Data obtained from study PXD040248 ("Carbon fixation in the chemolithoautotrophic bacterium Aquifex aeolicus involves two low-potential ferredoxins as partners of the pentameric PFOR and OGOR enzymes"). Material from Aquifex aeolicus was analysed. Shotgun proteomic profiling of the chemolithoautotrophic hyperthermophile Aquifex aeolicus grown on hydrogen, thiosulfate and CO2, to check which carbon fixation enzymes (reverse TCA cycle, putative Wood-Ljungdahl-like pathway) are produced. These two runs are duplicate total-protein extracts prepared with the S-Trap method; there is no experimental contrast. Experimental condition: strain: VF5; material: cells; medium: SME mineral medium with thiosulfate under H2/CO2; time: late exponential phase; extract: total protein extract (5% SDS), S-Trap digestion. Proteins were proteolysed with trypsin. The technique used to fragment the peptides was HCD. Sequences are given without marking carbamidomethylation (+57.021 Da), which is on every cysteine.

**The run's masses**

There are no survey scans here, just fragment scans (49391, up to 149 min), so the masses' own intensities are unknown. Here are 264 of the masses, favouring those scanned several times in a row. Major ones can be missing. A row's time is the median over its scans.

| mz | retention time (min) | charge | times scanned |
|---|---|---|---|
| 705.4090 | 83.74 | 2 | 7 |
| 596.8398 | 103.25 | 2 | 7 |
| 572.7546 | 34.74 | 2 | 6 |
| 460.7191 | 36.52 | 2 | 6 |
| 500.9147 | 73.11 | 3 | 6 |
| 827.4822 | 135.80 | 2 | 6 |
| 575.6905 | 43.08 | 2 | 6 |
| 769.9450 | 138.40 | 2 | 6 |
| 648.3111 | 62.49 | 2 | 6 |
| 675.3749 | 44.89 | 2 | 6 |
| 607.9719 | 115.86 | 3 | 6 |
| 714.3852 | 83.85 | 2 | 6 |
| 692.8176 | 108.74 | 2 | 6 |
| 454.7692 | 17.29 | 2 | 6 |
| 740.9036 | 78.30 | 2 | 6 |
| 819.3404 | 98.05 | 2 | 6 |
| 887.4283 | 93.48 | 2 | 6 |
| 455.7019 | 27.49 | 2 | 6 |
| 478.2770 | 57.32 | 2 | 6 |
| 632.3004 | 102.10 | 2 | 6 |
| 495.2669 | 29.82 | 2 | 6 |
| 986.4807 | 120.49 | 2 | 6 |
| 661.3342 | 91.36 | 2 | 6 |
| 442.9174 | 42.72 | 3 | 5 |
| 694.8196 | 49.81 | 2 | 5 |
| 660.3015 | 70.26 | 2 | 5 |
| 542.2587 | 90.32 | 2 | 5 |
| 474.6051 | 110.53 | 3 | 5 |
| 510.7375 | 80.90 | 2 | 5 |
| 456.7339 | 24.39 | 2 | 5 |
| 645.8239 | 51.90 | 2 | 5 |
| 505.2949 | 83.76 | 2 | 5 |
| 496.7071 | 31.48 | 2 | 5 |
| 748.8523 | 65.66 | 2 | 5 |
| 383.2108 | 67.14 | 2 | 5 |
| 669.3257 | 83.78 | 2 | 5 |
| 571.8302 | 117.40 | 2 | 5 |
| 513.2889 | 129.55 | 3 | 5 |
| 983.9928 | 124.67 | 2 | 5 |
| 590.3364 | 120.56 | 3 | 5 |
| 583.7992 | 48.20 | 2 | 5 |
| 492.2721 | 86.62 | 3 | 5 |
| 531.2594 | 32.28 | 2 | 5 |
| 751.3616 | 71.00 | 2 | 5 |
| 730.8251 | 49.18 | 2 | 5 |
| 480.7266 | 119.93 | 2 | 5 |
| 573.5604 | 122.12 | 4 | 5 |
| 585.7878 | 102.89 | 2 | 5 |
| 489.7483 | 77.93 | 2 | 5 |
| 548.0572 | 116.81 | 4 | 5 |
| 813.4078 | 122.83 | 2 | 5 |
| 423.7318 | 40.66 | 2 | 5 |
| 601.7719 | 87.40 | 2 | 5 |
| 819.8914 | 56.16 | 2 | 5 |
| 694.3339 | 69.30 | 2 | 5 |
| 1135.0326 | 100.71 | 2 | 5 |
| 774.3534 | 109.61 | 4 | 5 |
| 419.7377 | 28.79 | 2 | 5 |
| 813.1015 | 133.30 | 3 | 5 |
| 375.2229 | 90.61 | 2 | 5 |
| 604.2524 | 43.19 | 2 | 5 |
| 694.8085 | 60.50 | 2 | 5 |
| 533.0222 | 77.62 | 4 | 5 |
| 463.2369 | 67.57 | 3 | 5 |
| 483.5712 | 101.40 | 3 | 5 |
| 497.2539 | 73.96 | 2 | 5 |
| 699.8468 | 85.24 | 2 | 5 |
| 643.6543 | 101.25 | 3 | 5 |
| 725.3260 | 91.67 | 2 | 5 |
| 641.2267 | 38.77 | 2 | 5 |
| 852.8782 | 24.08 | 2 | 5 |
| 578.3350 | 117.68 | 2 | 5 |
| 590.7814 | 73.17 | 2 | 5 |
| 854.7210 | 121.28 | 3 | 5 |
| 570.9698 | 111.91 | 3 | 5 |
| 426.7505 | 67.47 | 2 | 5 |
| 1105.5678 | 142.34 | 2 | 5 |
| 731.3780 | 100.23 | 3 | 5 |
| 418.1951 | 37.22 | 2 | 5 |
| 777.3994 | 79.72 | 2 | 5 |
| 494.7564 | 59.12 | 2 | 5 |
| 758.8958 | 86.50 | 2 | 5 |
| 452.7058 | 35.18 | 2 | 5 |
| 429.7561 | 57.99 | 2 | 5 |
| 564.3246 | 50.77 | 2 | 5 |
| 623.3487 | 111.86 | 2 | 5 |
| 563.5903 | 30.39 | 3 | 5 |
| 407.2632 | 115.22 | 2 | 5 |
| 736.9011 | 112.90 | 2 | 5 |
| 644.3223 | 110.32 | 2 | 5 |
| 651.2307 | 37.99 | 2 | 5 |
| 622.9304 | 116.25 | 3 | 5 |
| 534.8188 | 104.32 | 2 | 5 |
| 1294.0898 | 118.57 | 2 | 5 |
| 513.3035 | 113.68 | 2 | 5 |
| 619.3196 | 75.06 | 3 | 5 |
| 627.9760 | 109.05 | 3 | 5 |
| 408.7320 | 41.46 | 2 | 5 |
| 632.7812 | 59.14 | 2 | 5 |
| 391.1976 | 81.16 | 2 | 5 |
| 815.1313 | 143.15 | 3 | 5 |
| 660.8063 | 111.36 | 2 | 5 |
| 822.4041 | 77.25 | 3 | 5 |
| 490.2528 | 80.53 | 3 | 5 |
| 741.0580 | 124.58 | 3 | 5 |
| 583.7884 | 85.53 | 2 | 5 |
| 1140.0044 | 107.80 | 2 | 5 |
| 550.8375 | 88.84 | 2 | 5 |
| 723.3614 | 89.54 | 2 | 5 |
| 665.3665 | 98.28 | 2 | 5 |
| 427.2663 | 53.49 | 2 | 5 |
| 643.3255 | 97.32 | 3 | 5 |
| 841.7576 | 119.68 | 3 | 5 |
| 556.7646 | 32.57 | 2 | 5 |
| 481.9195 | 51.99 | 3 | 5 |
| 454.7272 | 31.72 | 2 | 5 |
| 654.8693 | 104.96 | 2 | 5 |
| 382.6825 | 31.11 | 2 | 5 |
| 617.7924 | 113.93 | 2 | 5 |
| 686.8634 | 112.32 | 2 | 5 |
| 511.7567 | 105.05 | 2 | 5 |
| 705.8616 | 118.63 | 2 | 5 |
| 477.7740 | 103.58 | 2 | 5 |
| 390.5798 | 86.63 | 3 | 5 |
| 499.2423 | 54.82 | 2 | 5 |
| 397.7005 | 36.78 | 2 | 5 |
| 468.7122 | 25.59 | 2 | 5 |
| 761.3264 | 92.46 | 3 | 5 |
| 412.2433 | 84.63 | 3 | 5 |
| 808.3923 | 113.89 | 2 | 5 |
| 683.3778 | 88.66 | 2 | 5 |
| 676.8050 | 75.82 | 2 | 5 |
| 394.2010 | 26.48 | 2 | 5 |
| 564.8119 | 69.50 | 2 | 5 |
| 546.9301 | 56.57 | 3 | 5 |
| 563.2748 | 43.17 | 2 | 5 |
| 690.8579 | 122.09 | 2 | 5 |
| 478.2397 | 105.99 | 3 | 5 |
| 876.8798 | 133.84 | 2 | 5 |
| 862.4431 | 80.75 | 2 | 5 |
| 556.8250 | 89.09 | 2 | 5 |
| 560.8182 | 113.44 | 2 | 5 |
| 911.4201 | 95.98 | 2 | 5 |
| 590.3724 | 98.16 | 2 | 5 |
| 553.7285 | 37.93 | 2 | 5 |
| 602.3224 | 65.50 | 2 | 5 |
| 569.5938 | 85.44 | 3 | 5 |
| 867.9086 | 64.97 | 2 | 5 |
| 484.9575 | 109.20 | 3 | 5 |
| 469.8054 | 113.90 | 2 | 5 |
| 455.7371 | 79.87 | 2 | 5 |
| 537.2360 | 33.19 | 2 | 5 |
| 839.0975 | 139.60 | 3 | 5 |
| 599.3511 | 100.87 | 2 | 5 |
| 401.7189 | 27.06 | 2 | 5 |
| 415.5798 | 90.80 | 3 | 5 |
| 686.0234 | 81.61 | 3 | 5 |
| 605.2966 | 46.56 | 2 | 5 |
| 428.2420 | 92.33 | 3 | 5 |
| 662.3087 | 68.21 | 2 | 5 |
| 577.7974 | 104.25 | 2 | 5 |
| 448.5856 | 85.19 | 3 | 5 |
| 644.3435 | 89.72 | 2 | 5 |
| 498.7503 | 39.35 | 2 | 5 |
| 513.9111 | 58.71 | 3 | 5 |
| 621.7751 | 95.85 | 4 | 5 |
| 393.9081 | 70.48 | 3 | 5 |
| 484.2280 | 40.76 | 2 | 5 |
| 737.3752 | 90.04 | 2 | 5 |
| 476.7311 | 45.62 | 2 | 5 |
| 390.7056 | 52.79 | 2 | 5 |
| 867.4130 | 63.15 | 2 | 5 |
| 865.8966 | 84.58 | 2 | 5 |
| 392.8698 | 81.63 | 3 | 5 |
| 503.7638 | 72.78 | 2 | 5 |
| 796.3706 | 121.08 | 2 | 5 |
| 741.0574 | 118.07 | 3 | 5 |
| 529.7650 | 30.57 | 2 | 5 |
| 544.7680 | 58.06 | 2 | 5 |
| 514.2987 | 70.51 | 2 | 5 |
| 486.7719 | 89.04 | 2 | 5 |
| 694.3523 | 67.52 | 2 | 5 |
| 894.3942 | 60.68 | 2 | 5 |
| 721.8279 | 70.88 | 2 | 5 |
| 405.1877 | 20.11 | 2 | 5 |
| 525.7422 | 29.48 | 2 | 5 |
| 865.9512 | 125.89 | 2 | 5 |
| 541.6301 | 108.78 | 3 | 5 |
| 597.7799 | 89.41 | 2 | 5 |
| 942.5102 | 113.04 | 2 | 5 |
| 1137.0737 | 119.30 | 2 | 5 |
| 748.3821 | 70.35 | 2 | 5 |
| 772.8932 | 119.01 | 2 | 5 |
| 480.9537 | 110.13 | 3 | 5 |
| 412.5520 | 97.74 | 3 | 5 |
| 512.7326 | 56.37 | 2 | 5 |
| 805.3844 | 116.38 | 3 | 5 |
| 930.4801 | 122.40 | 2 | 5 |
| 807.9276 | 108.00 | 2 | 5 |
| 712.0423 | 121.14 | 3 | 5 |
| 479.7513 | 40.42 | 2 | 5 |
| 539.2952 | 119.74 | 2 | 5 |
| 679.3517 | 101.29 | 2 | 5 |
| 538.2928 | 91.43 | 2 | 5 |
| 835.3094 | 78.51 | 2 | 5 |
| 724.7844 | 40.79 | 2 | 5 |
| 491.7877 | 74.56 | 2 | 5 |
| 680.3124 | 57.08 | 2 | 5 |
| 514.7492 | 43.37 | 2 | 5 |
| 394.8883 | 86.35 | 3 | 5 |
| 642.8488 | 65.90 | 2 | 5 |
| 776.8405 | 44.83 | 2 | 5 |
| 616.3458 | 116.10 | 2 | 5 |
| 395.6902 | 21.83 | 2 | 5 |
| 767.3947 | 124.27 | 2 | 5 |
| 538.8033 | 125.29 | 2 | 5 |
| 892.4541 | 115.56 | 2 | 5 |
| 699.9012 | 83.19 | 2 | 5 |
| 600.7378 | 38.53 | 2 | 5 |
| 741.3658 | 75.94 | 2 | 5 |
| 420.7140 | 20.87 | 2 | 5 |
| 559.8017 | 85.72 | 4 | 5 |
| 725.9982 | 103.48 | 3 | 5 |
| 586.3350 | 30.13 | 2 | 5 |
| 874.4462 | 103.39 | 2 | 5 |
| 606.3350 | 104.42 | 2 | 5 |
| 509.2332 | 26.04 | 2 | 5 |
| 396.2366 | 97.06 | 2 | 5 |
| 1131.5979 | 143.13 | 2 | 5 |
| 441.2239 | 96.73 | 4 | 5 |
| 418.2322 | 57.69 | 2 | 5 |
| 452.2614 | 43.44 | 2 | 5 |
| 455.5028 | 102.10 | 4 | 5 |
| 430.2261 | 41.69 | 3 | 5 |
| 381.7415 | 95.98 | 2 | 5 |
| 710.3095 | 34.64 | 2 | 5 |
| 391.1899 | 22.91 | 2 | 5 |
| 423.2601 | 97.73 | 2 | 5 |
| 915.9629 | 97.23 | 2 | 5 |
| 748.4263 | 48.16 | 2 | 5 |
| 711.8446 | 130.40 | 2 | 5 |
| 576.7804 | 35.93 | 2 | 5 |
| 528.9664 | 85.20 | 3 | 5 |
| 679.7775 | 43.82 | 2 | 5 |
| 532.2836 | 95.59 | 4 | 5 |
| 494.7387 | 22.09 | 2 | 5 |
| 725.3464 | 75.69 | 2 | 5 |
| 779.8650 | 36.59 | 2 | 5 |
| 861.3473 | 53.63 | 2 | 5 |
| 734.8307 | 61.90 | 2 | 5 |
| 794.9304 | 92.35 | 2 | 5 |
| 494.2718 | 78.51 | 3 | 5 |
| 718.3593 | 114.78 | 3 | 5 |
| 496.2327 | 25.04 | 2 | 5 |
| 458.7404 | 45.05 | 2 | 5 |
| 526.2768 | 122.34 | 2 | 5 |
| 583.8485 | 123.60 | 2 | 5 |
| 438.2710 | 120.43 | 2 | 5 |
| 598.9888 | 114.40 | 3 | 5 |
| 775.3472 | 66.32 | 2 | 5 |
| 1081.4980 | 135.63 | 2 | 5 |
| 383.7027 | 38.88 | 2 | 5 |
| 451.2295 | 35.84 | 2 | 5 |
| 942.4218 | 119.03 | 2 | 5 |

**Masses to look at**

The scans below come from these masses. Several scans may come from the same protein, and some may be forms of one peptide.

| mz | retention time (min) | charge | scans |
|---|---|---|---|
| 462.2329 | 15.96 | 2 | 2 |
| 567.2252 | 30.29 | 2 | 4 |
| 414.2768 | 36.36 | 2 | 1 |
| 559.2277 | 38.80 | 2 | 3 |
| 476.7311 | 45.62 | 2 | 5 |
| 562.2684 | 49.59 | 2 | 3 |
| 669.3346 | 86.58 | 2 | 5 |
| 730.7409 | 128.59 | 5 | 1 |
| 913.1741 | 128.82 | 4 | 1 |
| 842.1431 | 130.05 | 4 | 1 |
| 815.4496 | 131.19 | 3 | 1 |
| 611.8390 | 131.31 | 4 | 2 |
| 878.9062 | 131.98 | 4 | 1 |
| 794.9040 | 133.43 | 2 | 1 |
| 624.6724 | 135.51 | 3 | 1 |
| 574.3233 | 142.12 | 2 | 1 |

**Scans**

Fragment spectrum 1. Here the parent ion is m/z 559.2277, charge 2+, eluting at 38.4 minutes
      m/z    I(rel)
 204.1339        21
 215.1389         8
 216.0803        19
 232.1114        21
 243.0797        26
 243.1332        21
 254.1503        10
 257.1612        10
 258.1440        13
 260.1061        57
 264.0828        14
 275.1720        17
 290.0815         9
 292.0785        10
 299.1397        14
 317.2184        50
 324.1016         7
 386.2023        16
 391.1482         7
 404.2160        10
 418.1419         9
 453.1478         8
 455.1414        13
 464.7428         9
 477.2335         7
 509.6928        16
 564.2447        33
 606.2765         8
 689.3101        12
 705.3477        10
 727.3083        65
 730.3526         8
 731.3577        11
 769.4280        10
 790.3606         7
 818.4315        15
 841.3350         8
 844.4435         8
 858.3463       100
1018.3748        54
Fragment annotation:
275.1720	y2 +QK
404.2160	y3 +E
564.2447	y4 +C
727.3083	y5 +Y
858.3463	y6 +M
1018.3748	y7 +C
509.6928	y7(2+)
260.1061	b2 +VC
391.1482	b3 +M
257.1612	y2-18
258.1440	y2-17
386.2023	y3-18
232.1114	a2
264.0828	int CM-28
290.0815	int CE
292.0785	int CM
324.1016	int YC
418.1419	int CEQ
455.1414	int CMY
Top candidate: VCMYCEQK (very strong, 99%)
Protein: Small ribosomal subunit protein bS18 (rpsR, O66476)

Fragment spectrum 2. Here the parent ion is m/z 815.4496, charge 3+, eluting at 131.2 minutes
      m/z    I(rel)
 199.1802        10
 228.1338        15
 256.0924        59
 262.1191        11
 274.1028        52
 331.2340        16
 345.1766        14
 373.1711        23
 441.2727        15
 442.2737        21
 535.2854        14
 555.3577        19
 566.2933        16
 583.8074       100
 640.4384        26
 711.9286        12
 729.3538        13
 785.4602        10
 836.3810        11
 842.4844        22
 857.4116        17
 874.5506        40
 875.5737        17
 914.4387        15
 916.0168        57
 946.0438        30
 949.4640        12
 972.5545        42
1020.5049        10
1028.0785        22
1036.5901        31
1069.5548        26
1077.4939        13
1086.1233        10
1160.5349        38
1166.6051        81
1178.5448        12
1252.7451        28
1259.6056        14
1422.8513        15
Fragment annotation:
331.2340	y3 +ALK
640.4384	y6 +PLV
874.5506	y8 +PH
1252.7451	y11 +SYK
1422.8513	y13 +GI
711.9286	y13(2+)
785.4602	y14(2+) +F
842.4844	y15(2+) +N
916.0168	y16(2+) +F
972.5545	y17(2+) +I
1036.5901	y18(2+) +Q
1086.1233	y19(2+) +V
274.1028	b3 +GSE
373.1711	b4 +V
1028.0785	y18-17(2+)
256.0924	b3-18
857.4116	b8-18
345.1766	a4
228.1338	int VQ
262.1191	int FN
Top candidate: GSEVQIFNFGISYKPHPLVALK (very strong, 99%)
Protein: Uncharacterized protein aq_1259 (aq_1259, O67300)
Probably co-isolated: VDTHLYQGYTVPPYYDSLLAK (3+, m/z 815.08): b5 566.2933, b6 729.3538, b8 914.4387, y9 1069.5548, b9 1077.4939, y10 1166.6051, b10 1178.5448

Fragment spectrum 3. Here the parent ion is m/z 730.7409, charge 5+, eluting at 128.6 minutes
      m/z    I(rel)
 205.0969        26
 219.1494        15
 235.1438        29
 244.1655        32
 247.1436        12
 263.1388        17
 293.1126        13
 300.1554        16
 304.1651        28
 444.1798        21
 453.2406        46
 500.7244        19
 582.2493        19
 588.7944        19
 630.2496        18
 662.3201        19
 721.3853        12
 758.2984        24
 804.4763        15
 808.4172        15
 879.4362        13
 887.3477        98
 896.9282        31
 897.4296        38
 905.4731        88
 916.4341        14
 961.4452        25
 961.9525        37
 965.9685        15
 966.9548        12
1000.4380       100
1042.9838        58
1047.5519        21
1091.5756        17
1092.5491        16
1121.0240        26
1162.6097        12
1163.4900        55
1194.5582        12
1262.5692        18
Fragment annotation:
244.1655	y2 +PK
721.3853	y6
808.4172	y7 +S
905.4731	y8 +P
453.2406	y8(2+)
1091.5756	y10 +SV
1162.6097	y11 +A
896.9282	y16(2+)
961.4452	y17(2+) +E
1042.9838	y18(2+) +Y
1121.0240	y20(2+) +GV
1194.5582	y21(2+) +F
630.2496	b5
758.2984	b6 +Q
887.3477	b7 +E
444.1798	b7(2+)
1000.4380	b8 +L
500.7244	b8(2+)
1163.4900	b9 +Y
582.2493	b9(2+)
1262.5692	b10 +V
205.0969	int FG
219.1494	int VF-28
235.1438	int YV-28
247.1436	int VF
263.1388	int YV
293.1126	int YE
304.1651	int VFG
897.4296	y16(2+) iso1
961.9525	y17(2+) iso1
Top candidate: HFDTEQELYVFGVYENYDTHASVPSGYEKPK (very strong, 99%)
Protein: Uncharacterized protein aq_1259 (aq_1259, O67300)

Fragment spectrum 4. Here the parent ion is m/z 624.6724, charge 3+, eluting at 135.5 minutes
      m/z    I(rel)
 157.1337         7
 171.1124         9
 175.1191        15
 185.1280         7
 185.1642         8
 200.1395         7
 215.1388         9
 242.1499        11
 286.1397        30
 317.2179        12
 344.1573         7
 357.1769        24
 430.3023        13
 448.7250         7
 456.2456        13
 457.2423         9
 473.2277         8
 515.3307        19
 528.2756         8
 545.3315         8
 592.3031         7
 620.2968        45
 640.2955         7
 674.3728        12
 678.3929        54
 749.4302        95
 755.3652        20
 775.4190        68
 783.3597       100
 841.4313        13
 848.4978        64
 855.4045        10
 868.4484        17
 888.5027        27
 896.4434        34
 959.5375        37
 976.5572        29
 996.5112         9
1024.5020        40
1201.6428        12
Fragment annotation:
175.1191	y1 +R
515.3307	y4 +NIL
678.3929	y5 +Y
749.4302	y6 +A
848.4978	y7 +V
976.5572	y8 +Q
473.2277	b4
620.2968	b5 +F
783.3597	b6 +Y
896.4434	b7 +L
448.7250	b7(2+)
1024.5020	b8 +Q
959.5375	y8-17
592.3031	a5
755.3652	a6
868.4484	a7
996.5112	a8
171.1124	int VA
242.1499	int LQ
Top candidate: RMQGFYLQVAYNILR (very strong, 99%)
Protein: Uncharacterized protein aq_1259 (aq_1259, O67300)

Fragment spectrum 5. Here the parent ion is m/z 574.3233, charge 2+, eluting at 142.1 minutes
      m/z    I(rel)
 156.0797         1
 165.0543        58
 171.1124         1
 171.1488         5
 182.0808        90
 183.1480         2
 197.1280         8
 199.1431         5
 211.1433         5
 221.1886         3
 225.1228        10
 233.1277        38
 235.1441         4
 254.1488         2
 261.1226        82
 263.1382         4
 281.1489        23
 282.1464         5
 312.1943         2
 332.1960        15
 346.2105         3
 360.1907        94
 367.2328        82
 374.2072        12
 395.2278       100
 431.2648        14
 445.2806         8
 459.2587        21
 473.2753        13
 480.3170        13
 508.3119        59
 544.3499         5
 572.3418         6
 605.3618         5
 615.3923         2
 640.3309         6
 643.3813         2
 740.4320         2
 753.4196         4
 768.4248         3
Fragment annotation:
182.0808	y1 +Y
281.1489	y2 +V
640.3309	y5 +PYV
753.4196	y6 +L
225.1228	b2 +(-17.03)-QL
282.1464	b3 +G
395.2278	b4 +L
508.3119	b5 +L
605.3618	b6 +P
768.4248	b7 +Y
263.1382	y2-18
197.1280	a2
254.1488	a3
367.2328	a4
480.3170	a5
740.4320	a7
360.1907	int PYV
374.2072	int LPY
459.2587	int PYVV
473.2753	int LPYV
Top candidate: (-17.03)-QLGLLPYVVY (very strong, 99%)
Protein: Small ribosomal subunit protein bS18 (rpsR, O66476)

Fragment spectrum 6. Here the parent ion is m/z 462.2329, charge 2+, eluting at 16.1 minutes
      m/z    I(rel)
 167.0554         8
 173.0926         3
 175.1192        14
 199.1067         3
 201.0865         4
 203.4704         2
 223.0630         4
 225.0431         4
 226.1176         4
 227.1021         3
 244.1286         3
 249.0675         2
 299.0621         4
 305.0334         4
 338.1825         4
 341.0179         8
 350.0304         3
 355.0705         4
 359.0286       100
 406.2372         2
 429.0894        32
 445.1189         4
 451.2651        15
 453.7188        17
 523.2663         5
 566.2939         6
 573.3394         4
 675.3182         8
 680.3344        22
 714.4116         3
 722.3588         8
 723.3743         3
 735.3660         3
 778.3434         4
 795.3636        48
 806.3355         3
Fragment annotation:
175.1192	y1 +R
338.1825	y2 +Y
451.2651	y3 +I
566.2939	y4 +D
680.3344	y5 +N
795.3636	y6 +D
244.1286	b2 +KD
778.3434	y6-17
226.1176	b2-18
227.1021	b2-17
453.7188	parent-17(2+)
Top candidate: KDNDIYR (very strong, 99%)
Protein: Uncharacterized protein aq_1259 (aq_1259, O67300)

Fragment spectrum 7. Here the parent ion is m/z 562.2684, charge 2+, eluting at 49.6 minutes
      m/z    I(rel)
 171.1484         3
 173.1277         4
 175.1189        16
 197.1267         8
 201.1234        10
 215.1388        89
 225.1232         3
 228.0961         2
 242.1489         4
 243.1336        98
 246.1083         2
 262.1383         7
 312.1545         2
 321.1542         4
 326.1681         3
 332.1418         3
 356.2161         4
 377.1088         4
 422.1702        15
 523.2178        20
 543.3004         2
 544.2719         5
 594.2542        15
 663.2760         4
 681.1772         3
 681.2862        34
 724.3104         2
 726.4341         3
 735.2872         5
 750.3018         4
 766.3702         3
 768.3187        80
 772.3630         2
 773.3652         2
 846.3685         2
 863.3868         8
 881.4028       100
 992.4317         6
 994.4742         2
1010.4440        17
Fragment annotation:
262.1383	y2 +DK
422.1702	y3 +C
523.2178	y4 +T
594.2542	y5 +A
681.2862	y6 +S
768.3187	y7 +S
881.4028	y8 +L
1010.4440	y9 +E
243.1336	b2 +LE
356.2161	b3 +L
663.2760	y6-18
332.1418	y6-18(2+)
750.3018	y7-18
863.3868	y8-18
992.4317	y9-18
225.1232	b2-18
215.1388	a2
173.1277	int LS-28
201.1234	int LS
228.0961	int SSA-18
246.1083	int SSA
377.1088	int TCD
Top candidate: LELSSATCDK (very strong, 99%)
Protein: Uncharacterized protein aq_1259 (aq_1259, O67300)

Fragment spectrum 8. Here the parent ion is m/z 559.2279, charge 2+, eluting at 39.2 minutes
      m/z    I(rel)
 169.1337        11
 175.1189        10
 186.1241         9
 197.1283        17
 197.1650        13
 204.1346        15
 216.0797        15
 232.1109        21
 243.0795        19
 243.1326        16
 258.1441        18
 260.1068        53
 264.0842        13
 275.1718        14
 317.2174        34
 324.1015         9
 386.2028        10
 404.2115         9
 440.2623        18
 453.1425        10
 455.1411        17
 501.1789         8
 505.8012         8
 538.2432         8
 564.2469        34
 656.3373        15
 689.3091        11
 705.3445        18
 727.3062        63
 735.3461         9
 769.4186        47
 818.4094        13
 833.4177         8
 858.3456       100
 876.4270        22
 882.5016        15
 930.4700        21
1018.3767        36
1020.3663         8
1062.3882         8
The same precursor as scan 1. The peaks in common include that scan's b2, y2, y3, y4, y5, y6 and y7.
Fragment annotation:
275.1718	y2 +QK
404.2115	y3 +E
564.2469	y4 +C
727.3062	y5 +Y
858.3456	y6 +M
1018.3767	y7 +C
260.1068	b2 +VC
258.1441	y2-17
386.2028	y3-18
501.1789	y7-17(2+)
232.1109	a2
324.1015	int YC
453.1425	int YCE
455.1411	int CMY
Top candidate: VCMYCEQK (very strong, 99%)
Protein: Small ribosomal subunit protein bS18 (rpsR, O66476)

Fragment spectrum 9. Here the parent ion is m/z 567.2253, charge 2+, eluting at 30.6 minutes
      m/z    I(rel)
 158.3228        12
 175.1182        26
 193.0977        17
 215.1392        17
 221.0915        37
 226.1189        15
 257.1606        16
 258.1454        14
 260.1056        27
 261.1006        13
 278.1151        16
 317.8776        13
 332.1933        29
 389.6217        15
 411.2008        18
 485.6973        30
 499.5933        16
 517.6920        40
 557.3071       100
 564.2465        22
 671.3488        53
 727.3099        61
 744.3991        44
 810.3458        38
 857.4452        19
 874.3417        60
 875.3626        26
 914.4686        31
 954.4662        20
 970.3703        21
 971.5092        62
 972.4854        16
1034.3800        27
Against scan 8, this peptide measures about 15.99 Da heavier. Shared peaks include that scan's b2, y4 and y5. Shifted by that mass: scan 8's y6 to 874.3417, y7 to 1034.3800.
Fragment annotation:
564.2465	y4
727.3099	y5 +Y
874.3417	y6 +M(+15.99)
1034.3800	y7 +C
517.6920	y7(2+)
260.1056	b2 +VC
257.1606	y2-18
258.1454	y2-17
810.3458	y6-64
Top candidate: VCM(+15.99)YCEQK (very strong, 99%)
Protein: Small ribosomal subunit protein bS18 (rpsR, O66476)

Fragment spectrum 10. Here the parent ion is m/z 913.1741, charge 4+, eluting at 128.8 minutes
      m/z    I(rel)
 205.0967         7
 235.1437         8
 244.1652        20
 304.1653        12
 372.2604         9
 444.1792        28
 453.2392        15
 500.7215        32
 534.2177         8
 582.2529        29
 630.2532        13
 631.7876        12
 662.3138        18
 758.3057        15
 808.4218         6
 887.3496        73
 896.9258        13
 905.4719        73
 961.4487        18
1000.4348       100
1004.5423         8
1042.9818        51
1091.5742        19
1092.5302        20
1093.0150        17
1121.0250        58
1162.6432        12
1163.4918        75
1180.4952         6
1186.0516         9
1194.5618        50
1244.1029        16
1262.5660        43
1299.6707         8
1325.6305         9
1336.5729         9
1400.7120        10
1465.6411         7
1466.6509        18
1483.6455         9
The same neutral mass as scan 3, in a different charge state and at about the same time. The peaks in common include that scan's y8, y8(2+), y10, y16(2+), y17(2+), y18(2+), y20(2+) and y21(2+).
Fragment annotation:
244.1652	y2 +PK
372.2604	y3 +K
808.4218	y7
905.4719	y8 +P
453.2392	y8(2+)
1004.5423	y9 +V
1091.5742	y10 +S
1299.6707	y12 +HA
1400.7120	y13 +T
896.9258	y16(2+) +NYD
961.4487	y17(2+) +E
1042.9818	y18(2+) +Y
1121.0250	y20(2+) +GV
1194.5618	y21(2+) +F
1244.1029	y22(2+) +V
1325.6305	y23(2+) +Y
630.2532	b5
758.3057	b6 +Q
887.3496	b7 +E
444.1792	b7(2+)
1000.4348	b8 +L
500.7215	b8(2+)
1163.4918	b9 +Y
582.2529	b9(2+)
1262.5660	b10 +V
631.7876	b10(2+)
1466.6509	b12 +FG
1186.0516	y21-17(2+)
205.0967	int FG
304.1653	int VFG
534.2177	int PSGYE
662.3138	int PSGYEK
Top candidate: HFDTEQELYVFGVYENYDTHASVPSGYEKPK (very strong, 99%)
Protein: Uncharacterized protein aq_1259 (aq_1259, O67300)

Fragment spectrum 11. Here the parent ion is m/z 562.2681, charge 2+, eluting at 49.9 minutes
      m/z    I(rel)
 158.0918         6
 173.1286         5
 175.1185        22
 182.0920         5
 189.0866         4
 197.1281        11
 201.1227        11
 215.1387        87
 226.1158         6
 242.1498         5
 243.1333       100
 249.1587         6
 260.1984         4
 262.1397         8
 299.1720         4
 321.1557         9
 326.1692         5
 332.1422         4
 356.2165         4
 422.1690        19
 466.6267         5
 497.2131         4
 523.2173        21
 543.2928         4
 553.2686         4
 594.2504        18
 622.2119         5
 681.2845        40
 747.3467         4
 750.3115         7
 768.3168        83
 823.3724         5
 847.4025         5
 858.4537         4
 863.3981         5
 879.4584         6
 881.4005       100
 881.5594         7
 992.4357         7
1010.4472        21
The same precursor as scan 7 and at about the same time. Recurring here: that scan's y2, y3, y4, y5, y6, y7, y8 and y9.
Fragment annotation:
262.1397	y2 +DK
422.1690	y3 +C
523.2173	y4 +T
594.2504	y5 +A
681.2845	y6 +S
768.3168	y7 +S
881.4005	y8 +L
1010.4472	y9 +E
243.1333	b2 +LE
356.2165	b3 +L
332.1422	y6-18(2+)
750.3115	y7-18
863.3981	y8-18
992.4357	y9-18
497.2131	y9-17(2+)
215.1387	a2
173.1286	int LS-28
201.1227	int LS
Top candidate: LELSSATCDK (very strong, 99%)
Protein: Uncharacterized protein aq_1259 (aq_1259, O67300)

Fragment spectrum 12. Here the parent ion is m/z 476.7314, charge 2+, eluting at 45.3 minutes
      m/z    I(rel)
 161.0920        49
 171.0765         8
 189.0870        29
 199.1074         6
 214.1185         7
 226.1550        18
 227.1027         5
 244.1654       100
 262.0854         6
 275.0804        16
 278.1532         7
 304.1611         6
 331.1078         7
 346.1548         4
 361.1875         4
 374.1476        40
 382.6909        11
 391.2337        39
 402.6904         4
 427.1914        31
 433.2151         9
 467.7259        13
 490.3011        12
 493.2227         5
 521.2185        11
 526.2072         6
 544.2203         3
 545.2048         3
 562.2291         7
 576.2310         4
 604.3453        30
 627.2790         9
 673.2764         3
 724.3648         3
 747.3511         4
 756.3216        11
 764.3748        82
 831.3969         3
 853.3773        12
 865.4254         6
Fragment annotation:
244.1654	y2 +PK
391.2337	y3 +F
490.3011	y4 +V
604.3453	y5 +N
764.3748	y6 +C
382.6909	y6(2+)
865.4254	y7 +T
433.2151	y7(2+)
189.0870	b2 +ST
562.2291	b5 +CNV
226.1550	y2-18
747.3511	y6-17
171.0765	b2-18
331.1078	b3-18
544.2203	b5-18
545.2048	b5-17
161.0920	a2
467.7259	parent-18(2+)
214.1185	int NV
262.0854	int TC
275.0804	int CN
361.1875	int NVF
374.1476	int CNV
521.2185	int CNVF
Top candidate: STCNVFPK (very strong, 99%)
Protein: Uncharacterized protein aq_1259 (aq_1259, O67300)

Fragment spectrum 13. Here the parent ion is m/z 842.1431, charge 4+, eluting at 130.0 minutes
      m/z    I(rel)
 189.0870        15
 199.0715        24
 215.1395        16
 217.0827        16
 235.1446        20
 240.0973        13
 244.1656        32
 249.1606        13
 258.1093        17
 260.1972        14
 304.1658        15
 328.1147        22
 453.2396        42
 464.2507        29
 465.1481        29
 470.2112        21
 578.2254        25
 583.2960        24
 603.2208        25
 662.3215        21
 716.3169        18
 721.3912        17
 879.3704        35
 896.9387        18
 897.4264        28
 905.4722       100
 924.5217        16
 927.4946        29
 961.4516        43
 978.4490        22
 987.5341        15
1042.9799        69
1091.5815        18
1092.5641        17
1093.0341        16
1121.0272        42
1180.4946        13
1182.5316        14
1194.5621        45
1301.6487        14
Relative to scan 10, the neutral mass is about 284.12 Da lighter. Shared peaks include scan 10's y8, y8(2+), y10, y16(2+), y17(2+), y18(2+), y20(2+) and y21(2+). Moved by the same mass: that scan's b7 to 603.2208 (b5 here), b8 to 716.3169 (b6 here), b9 to 879.3704 (b7 here), b10 to 978.4490 (b8 here), b12 to 1182.5316 (b10 here).
Fragment annotation:
244.1656	y2 +PK
721.3912	y6
905.4722	y8 +PS
453.2396	y8(2+)
1091.5815	y10 +SV
896.9387	y16(2+)
961.4516	y17(2+) +E
1042.9799	y18(2+) +Y
1121.0272	y20(2+) +GV
1194.5621	y21(2+) +F
217.0827	b2 +DT
603.2208	b5 +EQE
716.3169	b6 +L
879.3704	b7 +Y
978.4490	b8 +V
1182.5316	b10 +FG
199.0715	b2-18
328.1147	b3-18
189.0870	a2
240.0973	int EQ-18
258.1093	int EQ
304.1658	int VFG
Top candidate: DTEQELYVFGVYENYDTHASVPSGYEKPK (very strong, 99%)
Protein: Uncharacterized protein aq_1259 (aq_1259, O67300)

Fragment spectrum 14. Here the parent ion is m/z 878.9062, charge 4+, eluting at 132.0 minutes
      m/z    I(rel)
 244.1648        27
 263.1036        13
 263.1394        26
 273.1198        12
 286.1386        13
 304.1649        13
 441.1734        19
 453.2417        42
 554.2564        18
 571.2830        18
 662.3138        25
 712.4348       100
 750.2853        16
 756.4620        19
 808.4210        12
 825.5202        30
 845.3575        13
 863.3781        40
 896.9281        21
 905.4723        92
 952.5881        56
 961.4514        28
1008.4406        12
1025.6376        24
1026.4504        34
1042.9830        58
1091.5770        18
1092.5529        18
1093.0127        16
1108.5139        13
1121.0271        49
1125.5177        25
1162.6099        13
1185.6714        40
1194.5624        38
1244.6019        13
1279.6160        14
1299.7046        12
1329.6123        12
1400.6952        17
Relative to scan 10, this peptide measures about 137.07 Da lighter. Shared peaks include that scan's y8, y8(2+), y10, y16(2+), y17(2+), y18(2+), y20(2+) and y21(2+). Moved by the same mass: that scan's b7 to 750.2853 (b6 here), b8 to 863.3781 (b7 here), b10 to 1125.5177 (b9 here), y12 to 1162.6099 (y11 here).
Fragment annotation:
244.1648	y2 +PK
808.4210	y7
905.4723	y8 +P
453.2417	y8(2+)
1091.5770	y10 +SV
1162.6099	y11 +A
896.9281	y16(2+)
961.4514	y17(2+) +E
1042.9830	y18(2+) +Y
1121.0271	y20(2+) +GV
1194.5624	y21(2+) +F
263.1036	b2 +FD
750.2853	b6
863.3781	b7 +L
1026.4504	b8 +Y
1125.5177	b9 +V
1329.6123	b11 +FG
845.3575	b7-18
1008.4406	b8-18
263.1394	int YV
304.1649	int VFG
662.3138	int PSGYEK
Top candidate: FDTEQELYVFGVYENYDTHASVPSGYEKPK (very strong, 99%)
Protein: Uncharacterized protein aq_1259 (aq_1259, O67300)

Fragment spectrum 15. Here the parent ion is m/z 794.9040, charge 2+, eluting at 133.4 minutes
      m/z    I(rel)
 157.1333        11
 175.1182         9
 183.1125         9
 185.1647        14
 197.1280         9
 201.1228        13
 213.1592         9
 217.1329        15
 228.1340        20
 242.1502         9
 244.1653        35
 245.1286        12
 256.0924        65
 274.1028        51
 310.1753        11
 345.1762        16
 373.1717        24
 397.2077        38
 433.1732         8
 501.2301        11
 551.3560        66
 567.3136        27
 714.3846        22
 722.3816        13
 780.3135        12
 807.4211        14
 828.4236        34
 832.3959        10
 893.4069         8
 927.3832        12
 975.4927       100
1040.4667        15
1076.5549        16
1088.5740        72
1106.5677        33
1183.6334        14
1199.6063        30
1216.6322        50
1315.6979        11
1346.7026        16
Relative to scan 2, this peptide measures about 855.53 Da lighter. The peaks in common include scan 2's b3 and b4. Moved by the same mass: scan 2's y11 to 397.2077 (y3 here), y13 to 567.3136 (y5 here).
Fragment annotation:
310.1753	y2 +YK
397.2077	y3 +S
567.3136	y5 +GI
714.3846	y6 +F
828.4236	y7 +N
975.4927	y8 +F
1088.5740	y9 +I
1216.6322	y10 +Q
1315.6979	y11 +V
274.1028	b3 +GSE
373.1717	b4 +V
501.2301	b5 +Q
1199.6063	y10-17
256.0924	b3-18
345.1762	a4
183.1125	int IS-18
201.1228	int IS
228.1340	int VQ
242.1502	int QI
Top candidate: GSEVQIFNFGISYK (very strong, 99%)
Protein: Uncharacterized protein aq_1259 (aq_1259, O67300)

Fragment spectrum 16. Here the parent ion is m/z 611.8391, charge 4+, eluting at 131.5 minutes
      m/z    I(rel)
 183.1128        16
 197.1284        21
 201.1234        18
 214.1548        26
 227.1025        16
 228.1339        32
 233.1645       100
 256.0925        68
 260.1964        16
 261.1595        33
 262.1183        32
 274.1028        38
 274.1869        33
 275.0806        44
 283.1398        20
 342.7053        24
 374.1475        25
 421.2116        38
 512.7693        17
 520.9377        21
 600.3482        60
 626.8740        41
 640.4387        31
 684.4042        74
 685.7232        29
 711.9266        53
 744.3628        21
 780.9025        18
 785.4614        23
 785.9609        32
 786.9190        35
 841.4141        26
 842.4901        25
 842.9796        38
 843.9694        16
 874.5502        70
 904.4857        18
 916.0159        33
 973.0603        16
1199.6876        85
Same neutral mass as scan 2, at another charge and at about the same time. Shared peaks include scan 2's b3, y6, y8, y13(2+), y14(2+), y15(2+) and y16(2+).
Fragment annotation:
260.1964	y2 +LK
640.4387	y6
874.5502	y8 +PH
626.8740	y11(2+) +SYK
711.9266	y13(2+) +GI
785.4614	y14(2+) +F
842.4901	y15(2+) +N
916.0159	y16(2+) +F
274.1028	b3 +GSE
256.0925	b3-18
744.3628	b7-17
785.9609	y14(2+) iso1
Top candidate: GSEVQIFNFGISYKPHPLVALK (strong, 90%)
Protein: Uncharacterized protein aq_1259 (aq_1259, O67300)

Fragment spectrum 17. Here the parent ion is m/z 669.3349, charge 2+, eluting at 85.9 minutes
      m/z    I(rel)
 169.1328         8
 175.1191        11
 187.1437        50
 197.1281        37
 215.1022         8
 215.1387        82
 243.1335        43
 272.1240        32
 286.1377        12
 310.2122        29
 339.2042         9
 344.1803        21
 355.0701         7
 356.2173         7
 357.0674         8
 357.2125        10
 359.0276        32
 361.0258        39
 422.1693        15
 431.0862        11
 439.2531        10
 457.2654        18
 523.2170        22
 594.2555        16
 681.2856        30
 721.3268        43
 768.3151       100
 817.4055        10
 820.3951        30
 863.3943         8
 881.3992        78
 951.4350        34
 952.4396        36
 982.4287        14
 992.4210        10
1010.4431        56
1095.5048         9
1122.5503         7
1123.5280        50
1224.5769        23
Against scan 7, the neutral mass is about 214.13 Da heavier. The peaks in common include scan 7's y3, y4, y5, y6, y7, y8 and y9. Shifted by that mass: scan 7's b2 to 457.2654 (b4 here).
Fragment annotation:
422.1693	y3 +CDK
523.2170	y4 +T
594.2555	y5 +A
681.2856	y6 +S
768.3151	y7 +S
881.3992	y8 +L
1010.4431	y9 +E
1123.5280	y10 +L
1224.5769	y11 +T
215.1387	b2 +IT
457.2654	b4 +LE
863.3943	y8-18
197.1281	b2-18
310.2122	b3-18
439.2531	b4-18
187.1437	a2
243.1335	int LE
344.1803	int TLE
356.2173	int LEL
Top candidate: ITLELSSATCDK (very strong, 99%)
Protein: Uncharacterized protein aq_1259 (aq_1259, O67300)
Probably co-isolated: VDGIMVGCETVR (2+, m/z 668.32): y1 175.1191, b2 215.1022, b3 272.1240, y6 721.3268, y7 820.3951, y8 951.4350

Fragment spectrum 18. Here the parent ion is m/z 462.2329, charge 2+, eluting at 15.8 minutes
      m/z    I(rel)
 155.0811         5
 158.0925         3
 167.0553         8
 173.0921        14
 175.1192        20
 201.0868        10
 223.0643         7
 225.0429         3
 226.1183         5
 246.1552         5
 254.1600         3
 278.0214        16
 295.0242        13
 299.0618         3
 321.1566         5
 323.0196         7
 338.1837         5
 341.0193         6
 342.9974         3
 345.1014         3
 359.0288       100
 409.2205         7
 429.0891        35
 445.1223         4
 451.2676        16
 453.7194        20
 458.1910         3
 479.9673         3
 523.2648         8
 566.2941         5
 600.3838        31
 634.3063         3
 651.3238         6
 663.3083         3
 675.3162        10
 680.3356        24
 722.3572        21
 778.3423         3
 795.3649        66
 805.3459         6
The same precursor as scan 6 and at about the same time. Recurring here: scan 6's y1, y2, y3, y4, y5 and y6.
Fragment annotation:
175.1192	y1 +R
338.1837	y2 +Y
451.2676	y3 +I
566.2941	y4 +D
680.3356	y5 +N
795.3649	y6 +D
158.0925	y1-17
321.1566	y2-17
663.3083	y5-17
778.3423	y6-17
226.1183	b2-18
453.7194	parent-17(2+)
458.1910	int DNDI
Top candidate: KDNDIYR (very strong, 99%)
Protein: Uncharacterized protein aq_1259 (aq_1259, O67300)

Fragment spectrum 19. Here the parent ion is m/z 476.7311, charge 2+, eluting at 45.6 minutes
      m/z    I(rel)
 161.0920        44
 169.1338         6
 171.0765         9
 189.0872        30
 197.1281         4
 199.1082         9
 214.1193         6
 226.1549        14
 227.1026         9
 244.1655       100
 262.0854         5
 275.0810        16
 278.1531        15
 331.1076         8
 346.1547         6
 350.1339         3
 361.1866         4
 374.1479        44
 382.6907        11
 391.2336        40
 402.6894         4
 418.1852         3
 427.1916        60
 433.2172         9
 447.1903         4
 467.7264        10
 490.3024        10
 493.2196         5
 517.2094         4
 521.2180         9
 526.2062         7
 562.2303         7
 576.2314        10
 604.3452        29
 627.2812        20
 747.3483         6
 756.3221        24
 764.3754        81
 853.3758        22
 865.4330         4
Same precursor as scan 12 and at about the same time. Recurring here: that scan's b5, y2, y3, y4, y5, y6, y6(2+) and y7(2+).
Fragment annotation:
244.1655	y2 +PK
391.2336	y3 +F
490.3024	y4 +V
604.3452	y5 +N
764.3754	y6 +C
382.6907	y6(2+)
433.2172	y7(2+) +T
189.0872	b2 +ST
562.2303	b5 +CNV
226.1549	y2-18
747.3483	y6-17
171.0765	b2-18
331.1076	b3-18
161.0920	a2
467.7264	parent-18(2+)
214.1193	int NV
262.0854	int TC
275.0810	int CN
361.1866	int NVF
374.1479	int CNV
521.2180	int CNVF
Top candidate: STCNVFPK (very strong, 99%)
Protein: Uncharacterized protein aq_1259 (aq_1259, O67300)

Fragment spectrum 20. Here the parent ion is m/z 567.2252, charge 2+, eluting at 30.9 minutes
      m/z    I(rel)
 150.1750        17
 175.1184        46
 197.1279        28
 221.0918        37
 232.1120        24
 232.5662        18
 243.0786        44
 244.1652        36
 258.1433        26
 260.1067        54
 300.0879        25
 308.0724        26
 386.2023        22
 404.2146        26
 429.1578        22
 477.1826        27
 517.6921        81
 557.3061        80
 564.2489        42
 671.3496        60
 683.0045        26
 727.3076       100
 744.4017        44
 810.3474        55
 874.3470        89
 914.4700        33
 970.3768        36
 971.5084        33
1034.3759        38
The same precursor as scan 9 and at about the same time. Recurring here: that scan's b2, y4, y5, y6, y7 and y7(2+).
Fragment annotation:
404.2146	y3 +EQK
564.2489	y4 +C
727.3076	y5 +Y
874.3470	y6 +M(+15.99)
1034.3759	y7 +C
517.6921	y7(2+)
260.1067	b2 +VC
258.1433	y2-17
386.2023	y3-18
810.3474	y6-64
970.3768	y7-64
232.1120	a2
308.0724	int CM(+15.99)
Top candidate: VCM(+15.99)YCEQK (very strong, 99%)
Protein: Small ribosomal subunit protein bS18 (rpsR, O66476)

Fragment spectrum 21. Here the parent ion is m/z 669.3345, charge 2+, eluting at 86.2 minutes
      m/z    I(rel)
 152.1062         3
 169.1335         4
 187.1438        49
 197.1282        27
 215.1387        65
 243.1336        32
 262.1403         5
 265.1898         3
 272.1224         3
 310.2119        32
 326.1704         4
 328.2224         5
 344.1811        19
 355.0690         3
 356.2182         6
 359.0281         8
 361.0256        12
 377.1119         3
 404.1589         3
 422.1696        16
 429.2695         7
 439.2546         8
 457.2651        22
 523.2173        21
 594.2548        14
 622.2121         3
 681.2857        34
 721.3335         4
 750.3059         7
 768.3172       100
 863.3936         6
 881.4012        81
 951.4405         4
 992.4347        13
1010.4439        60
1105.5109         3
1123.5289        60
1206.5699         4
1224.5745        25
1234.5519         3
The same precursor as scan 17 and at about the same time. Recurring here: scan 17's y4, y5, y6, y7, y8, y9, y10 and y11.
Fragment annotation:
262.1403	y2 +DK
422.1696	y3 +C
523.2173	y4 +T
594.2548	y5 +A
681.2857	y6 +S
768.3172	y7 +S
881.4012	y8 +L
1010.4439	y9 +E
1123.5289	y10 +L
1224.5745	y11 +T
215.1387	b2 +IT
328.2224	b3 +L
457.2651	b4 +E
404.1589	y3-18
750.3059	y7-18
863.3936	y8-18
992.4347	y9-18
1105.5109	y10-18
1206.5699	y11-18
197.1282	b2-18
310.2119	b3-18
439.2546	b4-18
187.1438	a2
429.2695	a4
243.1336	int LE
326.1704	int TLE-18
344.1811	int TLE
356.2182	int LEL
377.1119	int TCD
Top candidate: ITLELSSATCDK (very strong, 99%)
Protein: Uncharacterized protein aq_1259 (aq_1259, O67300)

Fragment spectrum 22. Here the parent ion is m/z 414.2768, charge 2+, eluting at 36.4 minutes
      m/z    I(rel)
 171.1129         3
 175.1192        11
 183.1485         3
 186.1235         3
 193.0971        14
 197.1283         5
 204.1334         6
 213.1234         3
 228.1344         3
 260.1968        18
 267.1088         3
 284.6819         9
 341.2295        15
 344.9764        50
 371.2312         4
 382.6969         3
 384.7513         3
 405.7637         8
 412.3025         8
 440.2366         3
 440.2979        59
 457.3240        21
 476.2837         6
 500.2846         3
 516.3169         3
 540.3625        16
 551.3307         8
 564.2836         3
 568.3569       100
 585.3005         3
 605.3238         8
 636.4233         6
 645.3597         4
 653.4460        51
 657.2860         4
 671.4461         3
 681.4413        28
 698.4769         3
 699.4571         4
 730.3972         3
Fragment annotation:
260.1968	y2 +IK
671.4461	y6
341.2295	b3 +RLA
440.2979	b4 +V
568.3569	b5 +Q
284.6819	b5(2+)
681.4413	b6 +I
371.2312	y3-17
551.3307	b5-17
412.3025	a4
540.3625	a5
653.4460	a6
405.7637	parent-17(2+)
171.1129	int AV
228.1344	int VQ
Top candidate: RLAVQIK (very strong, 98%)
Protein: Small ribosomal subunit protein bS18 (rpsR, O66476)

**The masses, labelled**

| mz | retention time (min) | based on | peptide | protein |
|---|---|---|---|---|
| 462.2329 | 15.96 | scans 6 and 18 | KDNDIYR | aq_1259 |
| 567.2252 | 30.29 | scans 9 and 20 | VCM(+15.99)YCEQK | rpsR |
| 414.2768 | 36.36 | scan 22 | RLAVQIK | rpsR |
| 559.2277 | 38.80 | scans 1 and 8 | VCMYCEQK | rpsR |
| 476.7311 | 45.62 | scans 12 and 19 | STCNVFPK | aq_1259 |
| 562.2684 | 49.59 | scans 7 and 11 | LELSSATCDK | aq_1259 |
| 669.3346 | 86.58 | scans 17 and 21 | ITLELSSATCDK | aq_1259 |
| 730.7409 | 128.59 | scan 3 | HFDTEQELYVFGVYENYDTHASVPSGYEKPK | aq_1259 |
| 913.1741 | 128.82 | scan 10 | HFDTEQELYVFGVYENYDTHASVPSGYEKPK | aq_1259 |
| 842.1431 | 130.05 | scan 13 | DTEQELYVFGVYENYDTHASVPSGYEKPK | aq_1259 |
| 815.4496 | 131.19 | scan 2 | GSEVQIFNFGISYKPHPLVALK | aq_1259 |
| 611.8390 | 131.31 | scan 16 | GSEVQIFNFGISYKPHPLVALK | aq_1259 |
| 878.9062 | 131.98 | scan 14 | FDTEQELYVFGVYENYDTHASVPSGYEKPK | aq_1259 |
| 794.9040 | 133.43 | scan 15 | GSEVQIFNFGISYK | aq_1259 |
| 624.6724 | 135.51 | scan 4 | RMQGFYLQVAYNILR | aq_1259 |
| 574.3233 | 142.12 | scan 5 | (-17.03)-QLGLLPYVVY | rpsR |

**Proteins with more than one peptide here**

- Scans 1, 5, 8, 9, 20 and 22: 3 peptides of Small ribosomal subunit protein bS18 (rpsR, O66476). These scans cover residues 10-17, 53-59 and 63-72 of its 72 residues.
- Scans 2, 3, 4, 6, 7, 10, 11, 12, 13, 14, 15, 16, 17, 18, 19 and 21: 10 peptides of Uncharacterized protein aq_1259 (aq_1259, O67300). These scans cover residues 324-411 and 423-429 of its 436 residues.